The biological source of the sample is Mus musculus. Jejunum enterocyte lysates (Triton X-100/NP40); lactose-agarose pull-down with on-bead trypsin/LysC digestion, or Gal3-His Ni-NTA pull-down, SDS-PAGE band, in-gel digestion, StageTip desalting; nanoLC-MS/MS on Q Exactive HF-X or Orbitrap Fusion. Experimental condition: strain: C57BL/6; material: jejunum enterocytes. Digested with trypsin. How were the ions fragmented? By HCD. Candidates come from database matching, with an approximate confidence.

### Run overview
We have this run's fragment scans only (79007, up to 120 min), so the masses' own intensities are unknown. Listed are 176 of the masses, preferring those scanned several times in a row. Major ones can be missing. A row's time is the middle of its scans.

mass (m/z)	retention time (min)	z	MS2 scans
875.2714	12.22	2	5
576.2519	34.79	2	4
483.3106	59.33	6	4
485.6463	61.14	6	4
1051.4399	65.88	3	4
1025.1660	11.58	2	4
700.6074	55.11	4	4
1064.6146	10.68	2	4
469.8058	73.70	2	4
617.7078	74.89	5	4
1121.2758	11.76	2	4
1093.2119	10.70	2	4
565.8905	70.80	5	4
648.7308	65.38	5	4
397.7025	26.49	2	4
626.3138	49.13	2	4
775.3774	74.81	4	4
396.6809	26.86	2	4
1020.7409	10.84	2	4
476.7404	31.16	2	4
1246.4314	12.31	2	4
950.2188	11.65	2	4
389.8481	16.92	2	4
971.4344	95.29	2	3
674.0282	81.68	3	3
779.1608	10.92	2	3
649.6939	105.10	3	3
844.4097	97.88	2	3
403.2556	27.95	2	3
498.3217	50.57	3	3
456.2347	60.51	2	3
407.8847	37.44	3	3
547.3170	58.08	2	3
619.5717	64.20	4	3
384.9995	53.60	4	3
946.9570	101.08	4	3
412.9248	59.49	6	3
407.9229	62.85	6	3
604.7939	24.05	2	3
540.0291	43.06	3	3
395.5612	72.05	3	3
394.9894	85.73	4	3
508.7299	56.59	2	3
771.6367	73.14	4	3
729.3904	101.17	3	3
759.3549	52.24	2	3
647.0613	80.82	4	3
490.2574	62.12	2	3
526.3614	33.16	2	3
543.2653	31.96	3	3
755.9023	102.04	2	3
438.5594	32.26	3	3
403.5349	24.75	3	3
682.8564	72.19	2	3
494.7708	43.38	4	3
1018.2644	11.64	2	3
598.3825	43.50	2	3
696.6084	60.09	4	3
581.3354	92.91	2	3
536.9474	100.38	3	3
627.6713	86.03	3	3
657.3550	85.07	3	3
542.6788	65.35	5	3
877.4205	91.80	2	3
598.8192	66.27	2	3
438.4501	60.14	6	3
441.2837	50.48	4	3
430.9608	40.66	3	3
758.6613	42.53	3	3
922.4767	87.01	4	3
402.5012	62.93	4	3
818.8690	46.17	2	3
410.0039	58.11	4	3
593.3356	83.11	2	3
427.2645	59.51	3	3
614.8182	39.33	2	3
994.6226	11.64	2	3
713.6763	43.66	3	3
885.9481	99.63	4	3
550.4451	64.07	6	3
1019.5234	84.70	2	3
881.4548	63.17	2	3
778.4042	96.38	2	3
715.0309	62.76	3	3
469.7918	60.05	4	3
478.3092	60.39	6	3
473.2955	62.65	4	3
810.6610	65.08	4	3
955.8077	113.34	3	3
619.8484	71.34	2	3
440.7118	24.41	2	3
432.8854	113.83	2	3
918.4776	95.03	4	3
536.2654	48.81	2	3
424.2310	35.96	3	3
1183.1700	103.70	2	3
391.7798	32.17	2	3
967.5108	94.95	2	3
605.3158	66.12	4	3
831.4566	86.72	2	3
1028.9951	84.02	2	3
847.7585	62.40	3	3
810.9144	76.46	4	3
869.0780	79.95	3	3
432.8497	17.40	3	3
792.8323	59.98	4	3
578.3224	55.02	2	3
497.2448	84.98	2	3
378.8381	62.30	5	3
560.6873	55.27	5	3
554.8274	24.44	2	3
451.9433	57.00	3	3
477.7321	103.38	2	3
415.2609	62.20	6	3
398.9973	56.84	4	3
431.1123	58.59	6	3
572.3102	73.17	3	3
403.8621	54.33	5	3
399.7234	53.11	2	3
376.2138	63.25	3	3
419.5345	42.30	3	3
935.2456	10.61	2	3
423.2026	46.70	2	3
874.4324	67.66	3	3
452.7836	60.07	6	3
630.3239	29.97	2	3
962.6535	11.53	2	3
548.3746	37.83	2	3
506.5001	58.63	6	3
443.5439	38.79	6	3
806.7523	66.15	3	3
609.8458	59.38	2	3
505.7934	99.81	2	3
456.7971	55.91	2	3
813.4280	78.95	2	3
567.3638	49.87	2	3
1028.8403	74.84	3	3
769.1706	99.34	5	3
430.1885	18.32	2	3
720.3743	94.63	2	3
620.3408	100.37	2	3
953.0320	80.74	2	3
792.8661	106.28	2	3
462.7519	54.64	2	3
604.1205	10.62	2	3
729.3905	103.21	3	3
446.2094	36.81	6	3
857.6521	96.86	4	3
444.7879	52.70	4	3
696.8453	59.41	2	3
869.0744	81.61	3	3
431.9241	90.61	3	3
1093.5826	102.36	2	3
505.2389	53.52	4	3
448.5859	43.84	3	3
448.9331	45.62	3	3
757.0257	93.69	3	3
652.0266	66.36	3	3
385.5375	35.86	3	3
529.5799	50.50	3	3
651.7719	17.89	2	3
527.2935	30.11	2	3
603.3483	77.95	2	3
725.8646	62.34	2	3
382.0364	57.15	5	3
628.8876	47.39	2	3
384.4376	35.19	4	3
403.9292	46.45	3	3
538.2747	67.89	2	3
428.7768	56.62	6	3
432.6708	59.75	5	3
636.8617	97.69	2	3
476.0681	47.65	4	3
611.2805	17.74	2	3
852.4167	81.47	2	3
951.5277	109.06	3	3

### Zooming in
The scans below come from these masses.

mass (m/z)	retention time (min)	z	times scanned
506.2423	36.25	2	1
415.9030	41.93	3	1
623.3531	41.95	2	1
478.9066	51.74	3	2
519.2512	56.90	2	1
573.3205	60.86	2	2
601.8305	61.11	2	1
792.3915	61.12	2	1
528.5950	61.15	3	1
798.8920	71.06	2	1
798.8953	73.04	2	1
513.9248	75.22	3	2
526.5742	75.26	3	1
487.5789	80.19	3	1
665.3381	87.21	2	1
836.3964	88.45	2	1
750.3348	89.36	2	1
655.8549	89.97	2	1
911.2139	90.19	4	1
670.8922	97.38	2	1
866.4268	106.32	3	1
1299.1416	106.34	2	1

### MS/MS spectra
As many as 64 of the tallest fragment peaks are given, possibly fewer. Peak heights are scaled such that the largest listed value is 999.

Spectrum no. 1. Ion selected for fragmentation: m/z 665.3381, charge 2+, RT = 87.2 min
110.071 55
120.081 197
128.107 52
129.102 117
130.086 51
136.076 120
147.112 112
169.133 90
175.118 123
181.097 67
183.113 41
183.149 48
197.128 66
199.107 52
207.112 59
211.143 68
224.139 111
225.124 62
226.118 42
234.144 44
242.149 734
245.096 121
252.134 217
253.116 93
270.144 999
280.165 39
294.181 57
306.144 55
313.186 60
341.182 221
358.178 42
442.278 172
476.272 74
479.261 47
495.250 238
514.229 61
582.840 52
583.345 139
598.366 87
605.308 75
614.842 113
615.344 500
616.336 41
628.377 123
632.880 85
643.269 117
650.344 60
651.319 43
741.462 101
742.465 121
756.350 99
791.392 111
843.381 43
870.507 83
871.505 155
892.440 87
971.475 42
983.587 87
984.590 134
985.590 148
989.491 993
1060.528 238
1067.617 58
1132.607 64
Peptide call: (ac)-NLAPTWEELSK
Assignment confidence: possible, 50%
Other possibilities: nothing close
Peak annotations:
147.112 → y1
234.144 → y2
476.272 → y4
605.308 → y5
791.392 → y6
892.440 → y7
989.491 → y8
495.250 → y8++
1060.528 → y9
270.144 → b2
341.182 → b3
129.102 → y1-H2O
130.086 → y1-NH3
971.475 → y8-H2O
252.134 → b2-H2O
253.116 → b2-NH3
242.149 → a2
313.186 → a3
181.097 → int PT-H2O
199.107 → int PT
514.229 → int PTWE
643.269 → int PTWEE
756.350 → int PTWEEL

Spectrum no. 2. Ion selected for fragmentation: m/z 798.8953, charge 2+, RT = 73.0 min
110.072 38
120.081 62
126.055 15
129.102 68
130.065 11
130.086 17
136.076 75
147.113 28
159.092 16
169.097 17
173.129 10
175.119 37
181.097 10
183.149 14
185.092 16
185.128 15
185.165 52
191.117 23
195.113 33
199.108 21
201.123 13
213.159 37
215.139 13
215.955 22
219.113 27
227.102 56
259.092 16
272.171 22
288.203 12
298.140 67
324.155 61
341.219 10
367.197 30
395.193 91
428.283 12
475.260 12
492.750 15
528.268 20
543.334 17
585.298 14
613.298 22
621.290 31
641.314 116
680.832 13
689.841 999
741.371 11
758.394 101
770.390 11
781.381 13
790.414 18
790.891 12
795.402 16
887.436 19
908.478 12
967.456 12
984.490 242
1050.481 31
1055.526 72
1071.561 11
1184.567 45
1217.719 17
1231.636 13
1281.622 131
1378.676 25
Peptide call: unidentified

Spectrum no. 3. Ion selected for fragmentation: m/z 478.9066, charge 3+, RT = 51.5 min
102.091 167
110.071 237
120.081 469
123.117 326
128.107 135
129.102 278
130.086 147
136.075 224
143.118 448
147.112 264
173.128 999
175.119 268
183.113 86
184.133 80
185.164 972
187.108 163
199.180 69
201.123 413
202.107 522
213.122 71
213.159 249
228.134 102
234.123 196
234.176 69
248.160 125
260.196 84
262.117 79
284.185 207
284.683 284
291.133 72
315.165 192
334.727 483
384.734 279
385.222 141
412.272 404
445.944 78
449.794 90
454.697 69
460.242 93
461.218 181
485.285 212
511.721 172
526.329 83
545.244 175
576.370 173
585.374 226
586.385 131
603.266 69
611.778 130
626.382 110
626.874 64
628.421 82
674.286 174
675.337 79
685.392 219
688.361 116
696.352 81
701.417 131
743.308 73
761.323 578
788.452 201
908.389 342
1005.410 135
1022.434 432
Peptide call: VLSLNFSEC(cam)HTK
Assignment confidence: confident, 99%
Other possibilities: nothing close
Peak annotations:
147.112 → y1
248.160 → y2
385.222 → y3
545.244 → y4
674.286 → y5
761.323 → y6
908.389 → y7
454.697 → y7++
1022.434 → y8
511.721 → y8++
611.778 → y10++
213.159 → b2
129.102 → y1-H2O
130.086 → y1-NH3
743.308 → y6-H2O
1005.410 → y8-NH3
603.266 → y10-NH3++
185.164 → a2
315.165 → int SLN
110.071 → Imm-H
120.081 → Imm-F

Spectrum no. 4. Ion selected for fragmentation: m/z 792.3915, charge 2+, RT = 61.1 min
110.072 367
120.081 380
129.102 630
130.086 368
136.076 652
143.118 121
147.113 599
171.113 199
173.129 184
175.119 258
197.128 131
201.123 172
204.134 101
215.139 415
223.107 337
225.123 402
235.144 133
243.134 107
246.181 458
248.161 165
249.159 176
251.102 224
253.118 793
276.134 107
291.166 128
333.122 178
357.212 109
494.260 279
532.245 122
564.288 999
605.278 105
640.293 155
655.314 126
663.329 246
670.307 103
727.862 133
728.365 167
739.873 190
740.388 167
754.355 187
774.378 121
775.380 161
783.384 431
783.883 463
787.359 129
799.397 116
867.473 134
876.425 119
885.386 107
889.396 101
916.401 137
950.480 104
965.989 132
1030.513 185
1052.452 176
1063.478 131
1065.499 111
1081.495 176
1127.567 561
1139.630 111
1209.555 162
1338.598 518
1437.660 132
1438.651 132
Peptide call: EIGSERDFFQEVK
Assignment confidence: confident, 99%
Other possibilities: nothing close
Peak annotations:
147.113 → y1
246.181 → y2
727.862 → y12++
243.134 → b2
787.359 → b7
1081.495 → b9
1209.555 → b10
605.278 → b10++
1338.598 → b11
1437.660 → b12
129.102 → y1-H2O
130.086 → y1-NH3
357.212 → y3-H2O
225.123 → b2-H2O
1063.478 → b9-H2O
532.245 → b9-H2O++
215.139 → a2
783.384 → precursor-H2O++
783.883 → precursor-NH3++
120.081 → Imm-F
728.365 → y12++ iso1

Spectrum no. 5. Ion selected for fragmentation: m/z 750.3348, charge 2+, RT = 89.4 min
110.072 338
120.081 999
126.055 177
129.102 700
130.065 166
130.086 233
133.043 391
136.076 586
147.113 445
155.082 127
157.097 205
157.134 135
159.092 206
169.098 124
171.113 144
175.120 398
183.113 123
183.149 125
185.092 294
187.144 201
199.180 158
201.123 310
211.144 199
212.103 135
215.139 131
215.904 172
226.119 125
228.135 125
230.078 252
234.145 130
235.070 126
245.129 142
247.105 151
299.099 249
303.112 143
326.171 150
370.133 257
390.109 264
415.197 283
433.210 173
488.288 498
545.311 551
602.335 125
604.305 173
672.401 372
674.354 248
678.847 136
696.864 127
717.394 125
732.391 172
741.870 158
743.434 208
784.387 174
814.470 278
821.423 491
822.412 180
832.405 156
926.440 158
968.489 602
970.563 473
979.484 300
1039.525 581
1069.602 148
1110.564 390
Peptide call: DNC(cam)AAFFEGPPFK
Assignment confidence: confident, 99%
Other possibilities: nothing close
Peak annotations:
147.113 → y1
488.288 → y4
545.311 → y5
674.354 → y6
821.423 → y7
968.489 → y8
1039.525 → y9
1110.564 → y10
230.078 → b2
390.109 → b3
129.102 → y1-H2O
130.086 → y1-NH3
303.112 → int C(cam)AA
120.081 → Imm-F
133.043 → Imm-C(cam)

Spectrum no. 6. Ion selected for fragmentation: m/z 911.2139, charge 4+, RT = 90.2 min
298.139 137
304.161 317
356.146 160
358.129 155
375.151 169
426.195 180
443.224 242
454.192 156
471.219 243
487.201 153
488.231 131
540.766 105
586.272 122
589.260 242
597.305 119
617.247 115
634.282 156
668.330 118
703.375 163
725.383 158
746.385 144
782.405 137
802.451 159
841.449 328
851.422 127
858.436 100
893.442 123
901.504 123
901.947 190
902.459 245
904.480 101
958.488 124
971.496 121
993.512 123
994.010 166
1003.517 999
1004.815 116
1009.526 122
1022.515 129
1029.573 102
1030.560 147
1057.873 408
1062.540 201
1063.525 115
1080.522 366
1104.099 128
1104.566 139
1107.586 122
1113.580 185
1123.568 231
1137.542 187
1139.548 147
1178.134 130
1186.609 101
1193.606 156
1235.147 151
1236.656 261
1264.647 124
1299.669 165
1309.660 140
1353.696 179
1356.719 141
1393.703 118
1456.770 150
Peptide call: GGENIYPAELEDFFLKHPQVQEAQVVGVKDER
Assignment confidence: probable, 90%
Other possibilities: nothing close
Peak annotations:
304.161 → y2
703.375 → y6
802.451 → y7
901.504 → y8
1029.573 → y9
1456.770 → y13
841.449 → y15++
1030.560 → y18++
1104.099 → y19++
1235.147 → y21++
1299.669 → y22++
904.480 → y23+++
1003.517 → y26+++
1057.873 → y27+++
358.129 → b4
471.219 → b5
634.282 → b6
454.192 → b5-NH3
617.247 → b6-NH3
443.224 → a5
298.139 → int PAE
487.201 → int ELED

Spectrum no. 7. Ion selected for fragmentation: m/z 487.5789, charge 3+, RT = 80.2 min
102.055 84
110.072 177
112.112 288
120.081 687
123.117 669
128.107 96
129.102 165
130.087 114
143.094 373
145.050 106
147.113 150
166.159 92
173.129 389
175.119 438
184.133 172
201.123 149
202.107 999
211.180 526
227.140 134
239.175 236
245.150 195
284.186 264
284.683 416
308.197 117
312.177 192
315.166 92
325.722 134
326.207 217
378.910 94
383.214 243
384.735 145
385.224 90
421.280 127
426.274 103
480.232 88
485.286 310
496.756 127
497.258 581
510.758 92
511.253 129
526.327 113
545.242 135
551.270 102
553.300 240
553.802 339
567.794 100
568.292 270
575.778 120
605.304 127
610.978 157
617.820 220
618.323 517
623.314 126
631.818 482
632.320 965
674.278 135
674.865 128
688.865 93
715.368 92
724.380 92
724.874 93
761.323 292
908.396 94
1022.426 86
Compared with scan 3, this peptide measures about 26.02 Da heavier. The peaks in common include scan 3's y1, y3, y4, y6, y7 and y8. Shifted by that mass: that scan's b2 to 239.175.
Peptide call: (+26)-VLSLNFSEC(cam)HTK
Assignment confidence: likely, 70%
Other possibilities: nothing close
Peak annotations:
147.113 → y1
385.224 → y3
545.242 → y4
761.323 → y6
908.396 → y7
1022.426 → y8
239.175 → b2
326.207 → b3
129.102 → y1-H2O
130.087 → y1-NH3
308.197 → b3-H2O
421.280 → b4-H2O
211.180 → a2
315.166 → int SLN
102.055 → Imm-E
110.072 → Imm-H
120.081 → Imm-F

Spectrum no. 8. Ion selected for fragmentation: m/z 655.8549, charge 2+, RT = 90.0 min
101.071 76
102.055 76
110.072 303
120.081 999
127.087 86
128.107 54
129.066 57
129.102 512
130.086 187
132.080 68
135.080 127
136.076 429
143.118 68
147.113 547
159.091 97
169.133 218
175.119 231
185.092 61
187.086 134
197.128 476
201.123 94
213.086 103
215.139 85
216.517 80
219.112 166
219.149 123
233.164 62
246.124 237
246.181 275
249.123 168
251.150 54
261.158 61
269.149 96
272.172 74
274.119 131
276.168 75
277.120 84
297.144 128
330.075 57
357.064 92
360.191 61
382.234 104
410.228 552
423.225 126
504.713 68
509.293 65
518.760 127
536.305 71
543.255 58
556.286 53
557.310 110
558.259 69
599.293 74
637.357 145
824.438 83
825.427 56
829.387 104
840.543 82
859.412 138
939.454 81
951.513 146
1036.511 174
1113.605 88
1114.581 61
Peptide call: (+26)-LGYSNITIFEK
Assignment confidence: probable, 90%
Other possibilities: nothing close
Peak annotations:
147.113 → y1
423.225 → y3
536.305 → y4
637.357 → y5
951.513 → y8
1114.581 → y9
197.128 → b2
360.191 → b3
129.102 → y1-H2O
130.086 → y1-NH3
543.255 → b5-H2O
169.133 → a2
102.055 → Imm-E
120.081 → Imm-F
136.076 → Imm-Y

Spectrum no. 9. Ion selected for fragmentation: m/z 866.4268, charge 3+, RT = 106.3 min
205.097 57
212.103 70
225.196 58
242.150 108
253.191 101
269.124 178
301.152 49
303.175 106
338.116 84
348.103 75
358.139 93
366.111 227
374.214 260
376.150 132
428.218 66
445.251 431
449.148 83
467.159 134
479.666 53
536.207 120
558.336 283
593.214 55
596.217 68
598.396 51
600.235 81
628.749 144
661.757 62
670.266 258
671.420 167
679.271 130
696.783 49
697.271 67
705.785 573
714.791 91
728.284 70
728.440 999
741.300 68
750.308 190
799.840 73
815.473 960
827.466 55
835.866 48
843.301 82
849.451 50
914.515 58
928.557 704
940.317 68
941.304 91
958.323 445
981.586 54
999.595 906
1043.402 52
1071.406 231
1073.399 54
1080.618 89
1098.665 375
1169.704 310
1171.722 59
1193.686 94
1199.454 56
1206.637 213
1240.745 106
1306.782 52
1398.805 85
Peptide call: (ac)-YC(cam)TFNDDIQGTAAVALSGLLAAQR
Assignment confidence: possible, 60%
Other possibilities: nothing close
Peak annotations:
303.175 → y2
374.214 → y3
445.251 → y4
558.336 → y5
671.420 → y6
728.440 → y7
815.473 → y8
928.557 → y9
999.595 → y10
1098.665 → y11
1169.704 → y12
1240.745 → y13
1398.805 → y15
366.111 → b2
467.159 → b3
843.301 → b6
958.323 → b7
1071.406 → b8
981.586 → y10-H2O
348.103 → b2-H2O
449.148 → b3-H2O
596.217 → b4-H2O
940.317 → b7-H2O
941.304 → b7-NH3
338.116 → a2
242.150 → int IQ
301.152 → int GTAA

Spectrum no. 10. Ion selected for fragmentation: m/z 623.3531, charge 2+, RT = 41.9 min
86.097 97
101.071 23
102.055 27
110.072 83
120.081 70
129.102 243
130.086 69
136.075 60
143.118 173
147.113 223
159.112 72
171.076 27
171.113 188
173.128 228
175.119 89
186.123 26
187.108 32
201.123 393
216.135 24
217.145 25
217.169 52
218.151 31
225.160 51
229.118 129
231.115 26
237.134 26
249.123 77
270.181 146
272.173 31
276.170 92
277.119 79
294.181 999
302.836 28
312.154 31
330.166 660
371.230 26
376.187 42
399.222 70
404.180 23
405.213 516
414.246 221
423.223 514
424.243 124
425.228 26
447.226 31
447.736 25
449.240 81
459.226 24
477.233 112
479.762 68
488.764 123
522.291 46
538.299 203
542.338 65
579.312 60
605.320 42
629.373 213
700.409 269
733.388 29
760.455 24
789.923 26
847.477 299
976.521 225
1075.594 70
Peptide call: GIVEFASKPAAR
Assignment confidence: confident, 99%
Other possibilities: nothing close
Peak annotations:
175.119 → y1
414.246 → y4
542.338 → y5
629.373 → y6
700.409 → y7
847.477 → y8
424.243 → y8++
976.521 → y9
488.764 → y9++
1075.594 → y10
538.299 → y10++
171.113 → b2
270.181 → b3
399.222 → b4
479.762 → y9-H2O++
143.118 → a2
371.230 → a4
376.187 → int VEF
447.226 → int VEFA
86.097 → Imm-L/I
102.055 → Imm-E
120.081 → Imm-F

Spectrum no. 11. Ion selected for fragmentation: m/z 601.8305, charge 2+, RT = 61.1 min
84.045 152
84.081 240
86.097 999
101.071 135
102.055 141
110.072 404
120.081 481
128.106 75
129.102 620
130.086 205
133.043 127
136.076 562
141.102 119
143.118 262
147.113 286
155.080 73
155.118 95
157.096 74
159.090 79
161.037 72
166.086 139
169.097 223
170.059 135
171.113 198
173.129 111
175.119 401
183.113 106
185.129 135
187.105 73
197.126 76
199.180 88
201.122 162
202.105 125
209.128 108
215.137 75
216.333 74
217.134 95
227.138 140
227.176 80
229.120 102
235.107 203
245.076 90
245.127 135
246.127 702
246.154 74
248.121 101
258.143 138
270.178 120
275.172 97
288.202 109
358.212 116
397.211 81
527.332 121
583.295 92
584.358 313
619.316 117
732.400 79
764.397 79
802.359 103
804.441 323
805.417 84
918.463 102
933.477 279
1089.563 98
Peptide call: LGVE(cam)YGPAAIR
Assignment confidence: possible, 40%
Other possibilities: nothing close
Peak annotations:
175.119 → y1
288.202 → y2
527.332 → y5
584.358 → y6
933.477 → y8
1089.563 → y10
171.113 → b2
270.178 → b3
619.316 → b5
143.118 → a2
86.097 → Imm-L/I
136.076 → Imm-Y

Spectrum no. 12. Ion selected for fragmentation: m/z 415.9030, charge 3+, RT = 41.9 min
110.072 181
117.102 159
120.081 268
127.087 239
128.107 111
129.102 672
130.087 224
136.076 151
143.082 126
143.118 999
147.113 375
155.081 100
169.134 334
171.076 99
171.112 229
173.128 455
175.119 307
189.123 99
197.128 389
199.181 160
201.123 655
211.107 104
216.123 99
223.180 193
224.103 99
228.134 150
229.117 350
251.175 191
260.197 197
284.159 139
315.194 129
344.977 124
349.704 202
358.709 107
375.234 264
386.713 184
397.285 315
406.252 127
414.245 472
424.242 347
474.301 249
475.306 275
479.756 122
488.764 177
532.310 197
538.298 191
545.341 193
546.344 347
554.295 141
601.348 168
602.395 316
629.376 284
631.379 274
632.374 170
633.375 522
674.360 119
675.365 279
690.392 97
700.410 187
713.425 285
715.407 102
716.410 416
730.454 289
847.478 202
The same neutral mass as scan 10, at another charge and at about the same time. Shared peaks include that scan's y1, y4, y6, y7, y8, y8++, y9++ and y10++.
Peptide call: GIVEFASKPAAR
Assignment confidence: confident, 99%
Other possibilities: nothing close
Peak annotations:
175.119 → y1
414.245 → y4
629.376 → y6
315.194 → y6++
700.410 → y7
847.478 → y8
424.242 → y8++
488.764 → y9++
538.298 → y10++
171.112 → b2
479.756 → y9-H2O++
143.118 → a2
120.081 → Imm-F

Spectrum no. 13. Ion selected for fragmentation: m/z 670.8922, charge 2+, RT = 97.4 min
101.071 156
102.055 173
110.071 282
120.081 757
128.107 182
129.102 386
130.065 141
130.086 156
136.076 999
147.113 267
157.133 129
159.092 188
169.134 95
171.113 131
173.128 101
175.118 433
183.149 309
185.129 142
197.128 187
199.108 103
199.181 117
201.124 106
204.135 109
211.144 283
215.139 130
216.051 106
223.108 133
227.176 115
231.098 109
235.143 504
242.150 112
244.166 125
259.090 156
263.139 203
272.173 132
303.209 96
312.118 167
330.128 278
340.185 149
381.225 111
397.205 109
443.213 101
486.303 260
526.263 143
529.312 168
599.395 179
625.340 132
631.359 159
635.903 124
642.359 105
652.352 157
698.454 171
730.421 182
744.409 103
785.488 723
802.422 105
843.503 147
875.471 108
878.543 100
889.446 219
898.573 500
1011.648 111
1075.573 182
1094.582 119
Peptide call: EEALLSVLPTIR
Assignment confidence: confident, 99%
Other possibilities: nothing close
Peak annotations:
175.118 → y1
486.303 → y4
599.395 → y5
698.454 → y6
785.488 → y7
898.573 → y8
1011.648 → y9
259.090 → b2
330.128 → b3
443.213 → b4
312.118 → b3-H2O
102.055 → a1
231.098 → a2

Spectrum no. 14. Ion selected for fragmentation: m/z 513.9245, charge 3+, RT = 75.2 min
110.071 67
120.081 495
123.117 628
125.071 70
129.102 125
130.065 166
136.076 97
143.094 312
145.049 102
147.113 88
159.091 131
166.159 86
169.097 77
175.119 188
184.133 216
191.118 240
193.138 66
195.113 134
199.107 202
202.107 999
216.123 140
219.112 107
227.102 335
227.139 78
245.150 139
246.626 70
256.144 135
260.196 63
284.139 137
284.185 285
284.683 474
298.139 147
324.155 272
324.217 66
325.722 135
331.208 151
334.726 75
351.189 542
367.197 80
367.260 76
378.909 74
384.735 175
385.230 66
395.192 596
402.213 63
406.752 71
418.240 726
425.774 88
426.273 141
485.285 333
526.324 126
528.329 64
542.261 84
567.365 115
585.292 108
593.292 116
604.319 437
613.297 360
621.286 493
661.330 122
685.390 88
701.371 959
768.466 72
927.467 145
Peptide call: FAPPEAPEPWSGVR
Assignment confidence: confident, 99%
Other possibilities: nothing close
Peak annotations:
175.119 → y1
331.208 → y3
418.240 → y4
604.319 → y5
701.371 → y6
351.189 → y6++
927.467 → y8
661.330 → y12++
219.112 → b2
542.261 → b5
613.297 → b6
191.118 → a2
298.139 → int PEA
324.155 → int PPE
395.192 → int APPE
621.286 → int PPEAPE
120.081 → Imm-F
159.091 → Imm-W

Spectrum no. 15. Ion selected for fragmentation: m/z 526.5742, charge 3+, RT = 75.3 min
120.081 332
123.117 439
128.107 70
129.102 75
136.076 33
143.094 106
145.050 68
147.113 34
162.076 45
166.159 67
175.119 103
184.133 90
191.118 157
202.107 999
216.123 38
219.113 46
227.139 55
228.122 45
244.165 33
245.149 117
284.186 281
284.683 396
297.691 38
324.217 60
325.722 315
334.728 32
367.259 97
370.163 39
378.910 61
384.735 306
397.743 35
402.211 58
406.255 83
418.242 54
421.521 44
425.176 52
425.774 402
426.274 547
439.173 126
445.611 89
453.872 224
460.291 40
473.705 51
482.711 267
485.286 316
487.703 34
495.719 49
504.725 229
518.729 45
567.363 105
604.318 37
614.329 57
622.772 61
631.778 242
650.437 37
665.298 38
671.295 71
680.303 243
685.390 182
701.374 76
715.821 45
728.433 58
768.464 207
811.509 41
Against scan 14, this peptide measures about 37.95 Da heavier. The peaks in common include scan 14's b2, y1, y4, y5 and y6. Moved by the same mass, divided by the ion's charge: scan 14's y12++ to 680.303.
Peptide call: FAPPEAPEPWSGVR + a calcium ion in place of two protons (+37.947 Da) (site open)
Assignment confidence: likely, 75%
Other possibilities: nothing close
Peak annotations:
175.119 → y1
418.242 → y4
604.318 → y5
701.374 → y6
518.729 → y9++
631.778 → y11++
421.521 → y11+++
680.303 → y12++
453.872 → y12+++
715.821 → y13++
219.113 → b2
622.772 → y11-H2O++
671.295 → y12-H2O++
191.118 → a2
120.081 → Imm-F

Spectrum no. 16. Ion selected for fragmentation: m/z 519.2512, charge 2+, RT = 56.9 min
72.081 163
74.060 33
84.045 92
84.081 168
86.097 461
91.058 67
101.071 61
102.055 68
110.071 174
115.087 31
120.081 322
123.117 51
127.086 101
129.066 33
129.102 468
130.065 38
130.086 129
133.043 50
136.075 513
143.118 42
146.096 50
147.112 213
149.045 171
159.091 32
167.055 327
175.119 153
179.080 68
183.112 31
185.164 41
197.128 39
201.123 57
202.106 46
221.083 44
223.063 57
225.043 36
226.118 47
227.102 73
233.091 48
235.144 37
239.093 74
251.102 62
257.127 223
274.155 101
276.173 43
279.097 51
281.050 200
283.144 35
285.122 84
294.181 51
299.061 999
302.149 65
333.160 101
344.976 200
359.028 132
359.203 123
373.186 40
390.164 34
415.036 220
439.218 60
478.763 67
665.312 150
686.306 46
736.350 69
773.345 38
Peptide call: (+26)-QFAPEYEK
Assignment confidence: unlikely, 30%
Other possibilities: nothing close
Peak annotations:
147.112 → y1
439.218 → y3
665.312 → y5
333.160 → y5++
736.350 → y6
302.149 → b2
373.186 → b3
129.102 → y1-H2O
130.086 → y1-NH3
285.122 → b2-NH3
127.086 → a1
274.155 → a2
390.164 → int PEY
84.045 → Imm-E-H2O
84.081 → Imm-K-NH3
101.071 → Imm-Q
102.055 → Imm-E
120.081 → Imm-F
136.075 → Imm-Y

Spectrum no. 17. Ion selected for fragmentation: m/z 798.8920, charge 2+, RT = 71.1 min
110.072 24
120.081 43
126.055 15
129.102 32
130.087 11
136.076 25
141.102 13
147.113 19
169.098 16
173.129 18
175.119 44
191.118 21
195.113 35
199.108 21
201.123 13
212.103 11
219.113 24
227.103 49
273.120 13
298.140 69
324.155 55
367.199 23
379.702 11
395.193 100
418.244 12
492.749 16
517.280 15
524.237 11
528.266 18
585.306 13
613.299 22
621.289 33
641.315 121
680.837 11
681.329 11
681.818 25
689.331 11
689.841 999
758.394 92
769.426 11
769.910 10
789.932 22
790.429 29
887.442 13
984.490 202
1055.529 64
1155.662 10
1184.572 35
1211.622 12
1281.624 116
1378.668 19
Peptide call: no peptide assigned

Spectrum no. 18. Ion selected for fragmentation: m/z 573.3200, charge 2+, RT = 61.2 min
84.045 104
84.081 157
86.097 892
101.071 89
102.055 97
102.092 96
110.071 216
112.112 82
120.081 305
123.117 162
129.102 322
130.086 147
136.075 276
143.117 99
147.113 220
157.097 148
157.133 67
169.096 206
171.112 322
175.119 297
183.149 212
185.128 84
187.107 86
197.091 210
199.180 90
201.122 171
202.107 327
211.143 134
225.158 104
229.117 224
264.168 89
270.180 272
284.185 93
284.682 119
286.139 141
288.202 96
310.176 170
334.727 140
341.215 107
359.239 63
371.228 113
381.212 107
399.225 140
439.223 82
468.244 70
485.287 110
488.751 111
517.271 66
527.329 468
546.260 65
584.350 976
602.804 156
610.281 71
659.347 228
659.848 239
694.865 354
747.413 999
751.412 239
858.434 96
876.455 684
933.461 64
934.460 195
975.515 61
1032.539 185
Peptide call: LGVEYGPAAIR
Assignment confidence: confident, 99%
Other possibilities: nothing close
Peak annotations:
175.119 → y1
288.202 → y2
359.239 → y3
527.329 → y5
264.168 → y5++
584.350 → y6
747.413 → y7
876.455 → y8
975.515 → y9
1032.539 → y10
171.112 → b2
270.180 → b3
399.225 → b4
858.434 → b9
381.212 → b4-H2O
143.117 → a2
371.228 → a4
129.102 → int GV-CO
157.097 → int GV
157.133 → int AI-CO
169.096 → int PA
185.128 → int AI
201.122 → int VE-CO
229.117 → int VE
286.139 → int GVE
84.045 → Imm-E-H2O
86.097 → Imm-L/I
102.055 → Imm-E
136.075 → Imm-Y

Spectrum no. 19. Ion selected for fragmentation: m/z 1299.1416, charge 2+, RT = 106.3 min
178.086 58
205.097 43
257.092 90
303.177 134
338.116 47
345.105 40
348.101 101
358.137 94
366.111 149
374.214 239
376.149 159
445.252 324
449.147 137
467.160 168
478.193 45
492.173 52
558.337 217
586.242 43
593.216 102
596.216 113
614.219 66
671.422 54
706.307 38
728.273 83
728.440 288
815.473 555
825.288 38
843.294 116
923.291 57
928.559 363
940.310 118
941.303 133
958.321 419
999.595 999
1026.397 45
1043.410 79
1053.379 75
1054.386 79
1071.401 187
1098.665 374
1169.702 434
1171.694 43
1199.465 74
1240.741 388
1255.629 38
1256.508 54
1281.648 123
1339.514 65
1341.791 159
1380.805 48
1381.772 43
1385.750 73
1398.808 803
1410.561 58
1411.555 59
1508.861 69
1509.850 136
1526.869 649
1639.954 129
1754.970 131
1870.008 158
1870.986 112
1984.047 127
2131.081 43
Peptide call: (ac)-YC(cam)TFNDDIQGTAAVALSGLLAAQR
Assignment confidence: likely, 80%
Other possibilities: nothing close
Peak annotations:
303.177 → y2
374.214 → y3
445.252 → y4
558.337 → y5
671.422 → y6
728.440 → y7
815.473 → y8
928.559 → y9
999.595 → y10
1098.665 → y11
1169.702 → y12
1240.741 → y13
1341.791 → y14
1398.808 → y15
1526.869 → y16
1639.954 → y17
1754.970 → y18
1870.008 → y19
1984.047 → y20
366.111 → b2
467.160 → b3
614.219 → b4
728.273 → b5
843.294 → b6
958.321 → b7
1071.401 → b8
1199.465 → b9
1256.508 → b10
1380.805 → y15-H2O
1381.772 → y15-NH3
1508.861 → y16-H2O
1509.850 → y16-NH3
348.101 → b2-H2O
449.147 → b3-H2O
596.216 → b4-H2O
825.288 → b6-H2O
940.310 → b7-H2O
941.303 → b7-NH3
1054.386 → b8-NH3
1339.514 → b11-H2O
1410.561 → b12-H2O
1411.555 → b12-NH3
178.086 → a1
338.116 → a2
1043.410 → a8
345.105 → int NDD
478.193 → int TFND
492.173 → int FNDD

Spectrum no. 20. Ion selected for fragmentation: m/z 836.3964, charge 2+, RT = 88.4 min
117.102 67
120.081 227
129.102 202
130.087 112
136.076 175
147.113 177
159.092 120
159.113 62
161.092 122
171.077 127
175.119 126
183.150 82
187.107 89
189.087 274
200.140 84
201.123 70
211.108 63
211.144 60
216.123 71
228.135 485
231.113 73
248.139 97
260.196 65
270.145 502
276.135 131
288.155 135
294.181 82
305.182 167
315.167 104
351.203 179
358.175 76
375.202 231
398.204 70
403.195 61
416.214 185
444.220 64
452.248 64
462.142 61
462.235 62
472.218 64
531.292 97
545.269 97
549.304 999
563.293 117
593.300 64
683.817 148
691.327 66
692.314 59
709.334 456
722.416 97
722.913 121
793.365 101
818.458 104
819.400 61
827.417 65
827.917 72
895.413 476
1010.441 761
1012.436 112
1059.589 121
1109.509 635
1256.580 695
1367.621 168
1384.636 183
Peptide call: TSVQFVDWC(cam)PTGFK
Assignment confidence: confident, 99%
Other possibilities: nothing close
Peak annotations:
147.113 → y1
294.181 → y2
351.203 → y3
452.248 → y4
549.304 → y5
709.334 → y6
895.413 → y7
1010.441 → y8
1109.509 → y9
1256.580 → y10
1384.636 → y11
189.087 → b2
288.155 → b3
416.214 → b4
129.102 → y1-H2O
130.087 → y1-NH3
531.292 → y5-H2O
691.327 → y6-H2O
692.314 → y6-NH3
1367.621 → y11-NH3
683.817 → y11-H2O++
171.077 → b2-H2O
270.145 → b3-H2O
398.204 → b4-H2O
545.269 → b5-H2O
161.092 → a2
159.113 → int SV-CO
187.107 → int SV
200.140 → int VQ-CO
228.135 → int VQ
248.139 → int QF-CO
276.135 → int QF
315.167 → int SVQ
375.202 → int VQF
403.195 → int PTGF
462.142 → int DWC(cam)
462.235 → int SVQF
120.081 → Imm-F
159.092 → Imm-W

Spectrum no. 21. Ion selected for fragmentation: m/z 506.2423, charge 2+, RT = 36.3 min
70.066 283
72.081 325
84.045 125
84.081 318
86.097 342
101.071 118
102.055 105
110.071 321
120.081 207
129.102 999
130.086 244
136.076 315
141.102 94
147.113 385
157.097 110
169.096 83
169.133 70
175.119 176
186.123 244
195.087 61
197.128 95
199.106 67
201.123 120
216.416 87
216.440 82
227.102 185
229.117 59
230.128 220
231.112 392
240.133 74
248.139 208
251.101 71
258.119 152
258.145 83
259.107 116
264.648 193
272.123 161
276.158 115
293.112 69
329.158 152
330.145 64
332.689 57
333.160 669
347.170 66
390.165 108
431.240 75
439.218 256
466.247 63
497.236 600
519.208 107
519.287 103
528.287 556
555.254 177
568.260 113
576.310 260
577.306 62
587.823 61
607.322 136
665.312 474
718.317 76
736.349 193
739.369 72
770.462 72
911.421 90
Peptide call: QFAPEYEK
Assignment confidence: confident, 99%
Other possibilities: nothing close
Peak annotations:
147.113 → y1
276.158 → y2
439.218 → y3
568.260 → y4
665.312 → y5
333.160 → y5++
736.349 → y6
347.170 → b3
129.102 → y1-H2O
130.086 → y1-NH3
258.145 → y2-H2O
259.107 → b2-NH3
329.158 → b3-H2O
330.145 → b3-NH3
555.254 → b5-H2O
718.317 → b6-H2O
101.071 → a1
248.139 → a2
497.236 → precursor-H2O++
141.102 → int AP-CO
169.096 → int AP
199.106 → int PE-CO
227.102 → int PE
293.112 → int EY
390.165 → int PEY
519.208 → int PEYE
70.066 → Imm-P
84.045 → Imm-E-H2O
84.081 → Imm-K-NH3
102.055 → Imm-E
120.081 → Imm-F
136.076 → Imm-Y

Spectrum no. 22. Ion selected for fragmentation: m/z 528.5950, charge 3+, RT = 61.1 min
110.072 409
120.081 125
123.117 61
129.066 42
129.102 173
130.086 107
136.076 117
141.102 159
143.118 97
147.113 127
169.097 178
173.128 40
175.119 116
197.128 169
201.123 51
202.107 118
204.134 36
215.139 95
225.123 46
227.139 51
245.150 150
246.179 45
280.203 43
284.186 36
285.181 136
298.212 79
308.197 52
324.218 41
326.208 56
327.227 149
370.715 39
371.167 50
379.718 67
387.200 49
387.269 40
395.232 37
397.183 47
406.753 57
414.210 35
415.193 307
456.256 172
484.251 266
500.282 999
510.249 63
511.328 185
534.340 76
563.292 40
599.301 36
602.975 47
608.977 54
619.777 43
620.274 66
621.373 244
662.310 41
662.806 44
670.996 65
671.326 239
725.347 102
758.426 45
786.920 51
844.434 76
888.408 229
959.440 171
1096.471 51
Peptide call: EIGSERDFFQEVK
Assignment confidence: probable, 90%
Other possibilities: nothing close
Peak annotations:
147.113 → y1
246.179 → y2
599.301 → y9++
671.326 → y11++
129.102 → y1-H2O
130.086 → y1-NH3
662.310 → y11-H2O++
662.806 → y11-NH3++
225.123 → b2-H2O
215.139 → a2
120.081 → Imm-F

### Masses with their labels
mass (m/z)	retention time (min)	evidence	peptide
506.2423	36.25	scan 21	QFAPEYEK
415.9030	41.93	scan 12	GIVEFASKPAAR
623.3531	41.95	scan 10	GIVEFASKPAAR
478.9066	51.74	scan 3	VLSLNFSEC(cam)HTK
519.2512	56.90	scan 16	(+26)-QFAPEYEK (only a guess)
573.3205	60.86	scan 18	LGVEYGPAAIR
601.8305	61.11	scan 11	LGVE(cam)YGPAAIR (only a guess)
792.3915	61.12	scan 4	EIGSERDFFQEVK
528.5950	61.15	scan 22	EIGSERDFFQEVK
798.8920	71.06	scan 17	unlabelled
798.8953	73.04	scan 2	unlabelled
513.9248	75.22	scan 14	FAPPEAPEPWSGVR
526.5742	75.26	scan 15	FAPPEAPEPWSGVR and a calcium ion in place of two protons (+37.947 Da), position not fixed by the fragments (uncertain)
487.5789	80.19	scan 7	(+26)-VLSLNFSEC(cam)HTK (uncertain)
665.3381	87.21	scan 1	(ac)-NLAPTWEELSK (uncertain)
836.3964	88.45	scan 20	TSVQFVDWC(cam)PTGFK
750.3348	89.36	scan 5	DNC(cam)AAFFEGPPFK
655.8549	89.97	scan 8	(+26)-LGYSNITIFEK
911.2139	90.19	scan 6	GGENIYPAELEDFFLKHPQVQEAQVVGVKDER
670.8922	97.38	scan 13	EEALLSVLPTIR
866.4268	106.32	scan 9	(ac)-YC(cam)TFNDDIQGTAAVALSGLLAAQR (uncertain)
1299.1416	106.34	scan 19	(ac)-YC(cam)TFNDDIQGTAAVALSGLLAAQR (uncertain)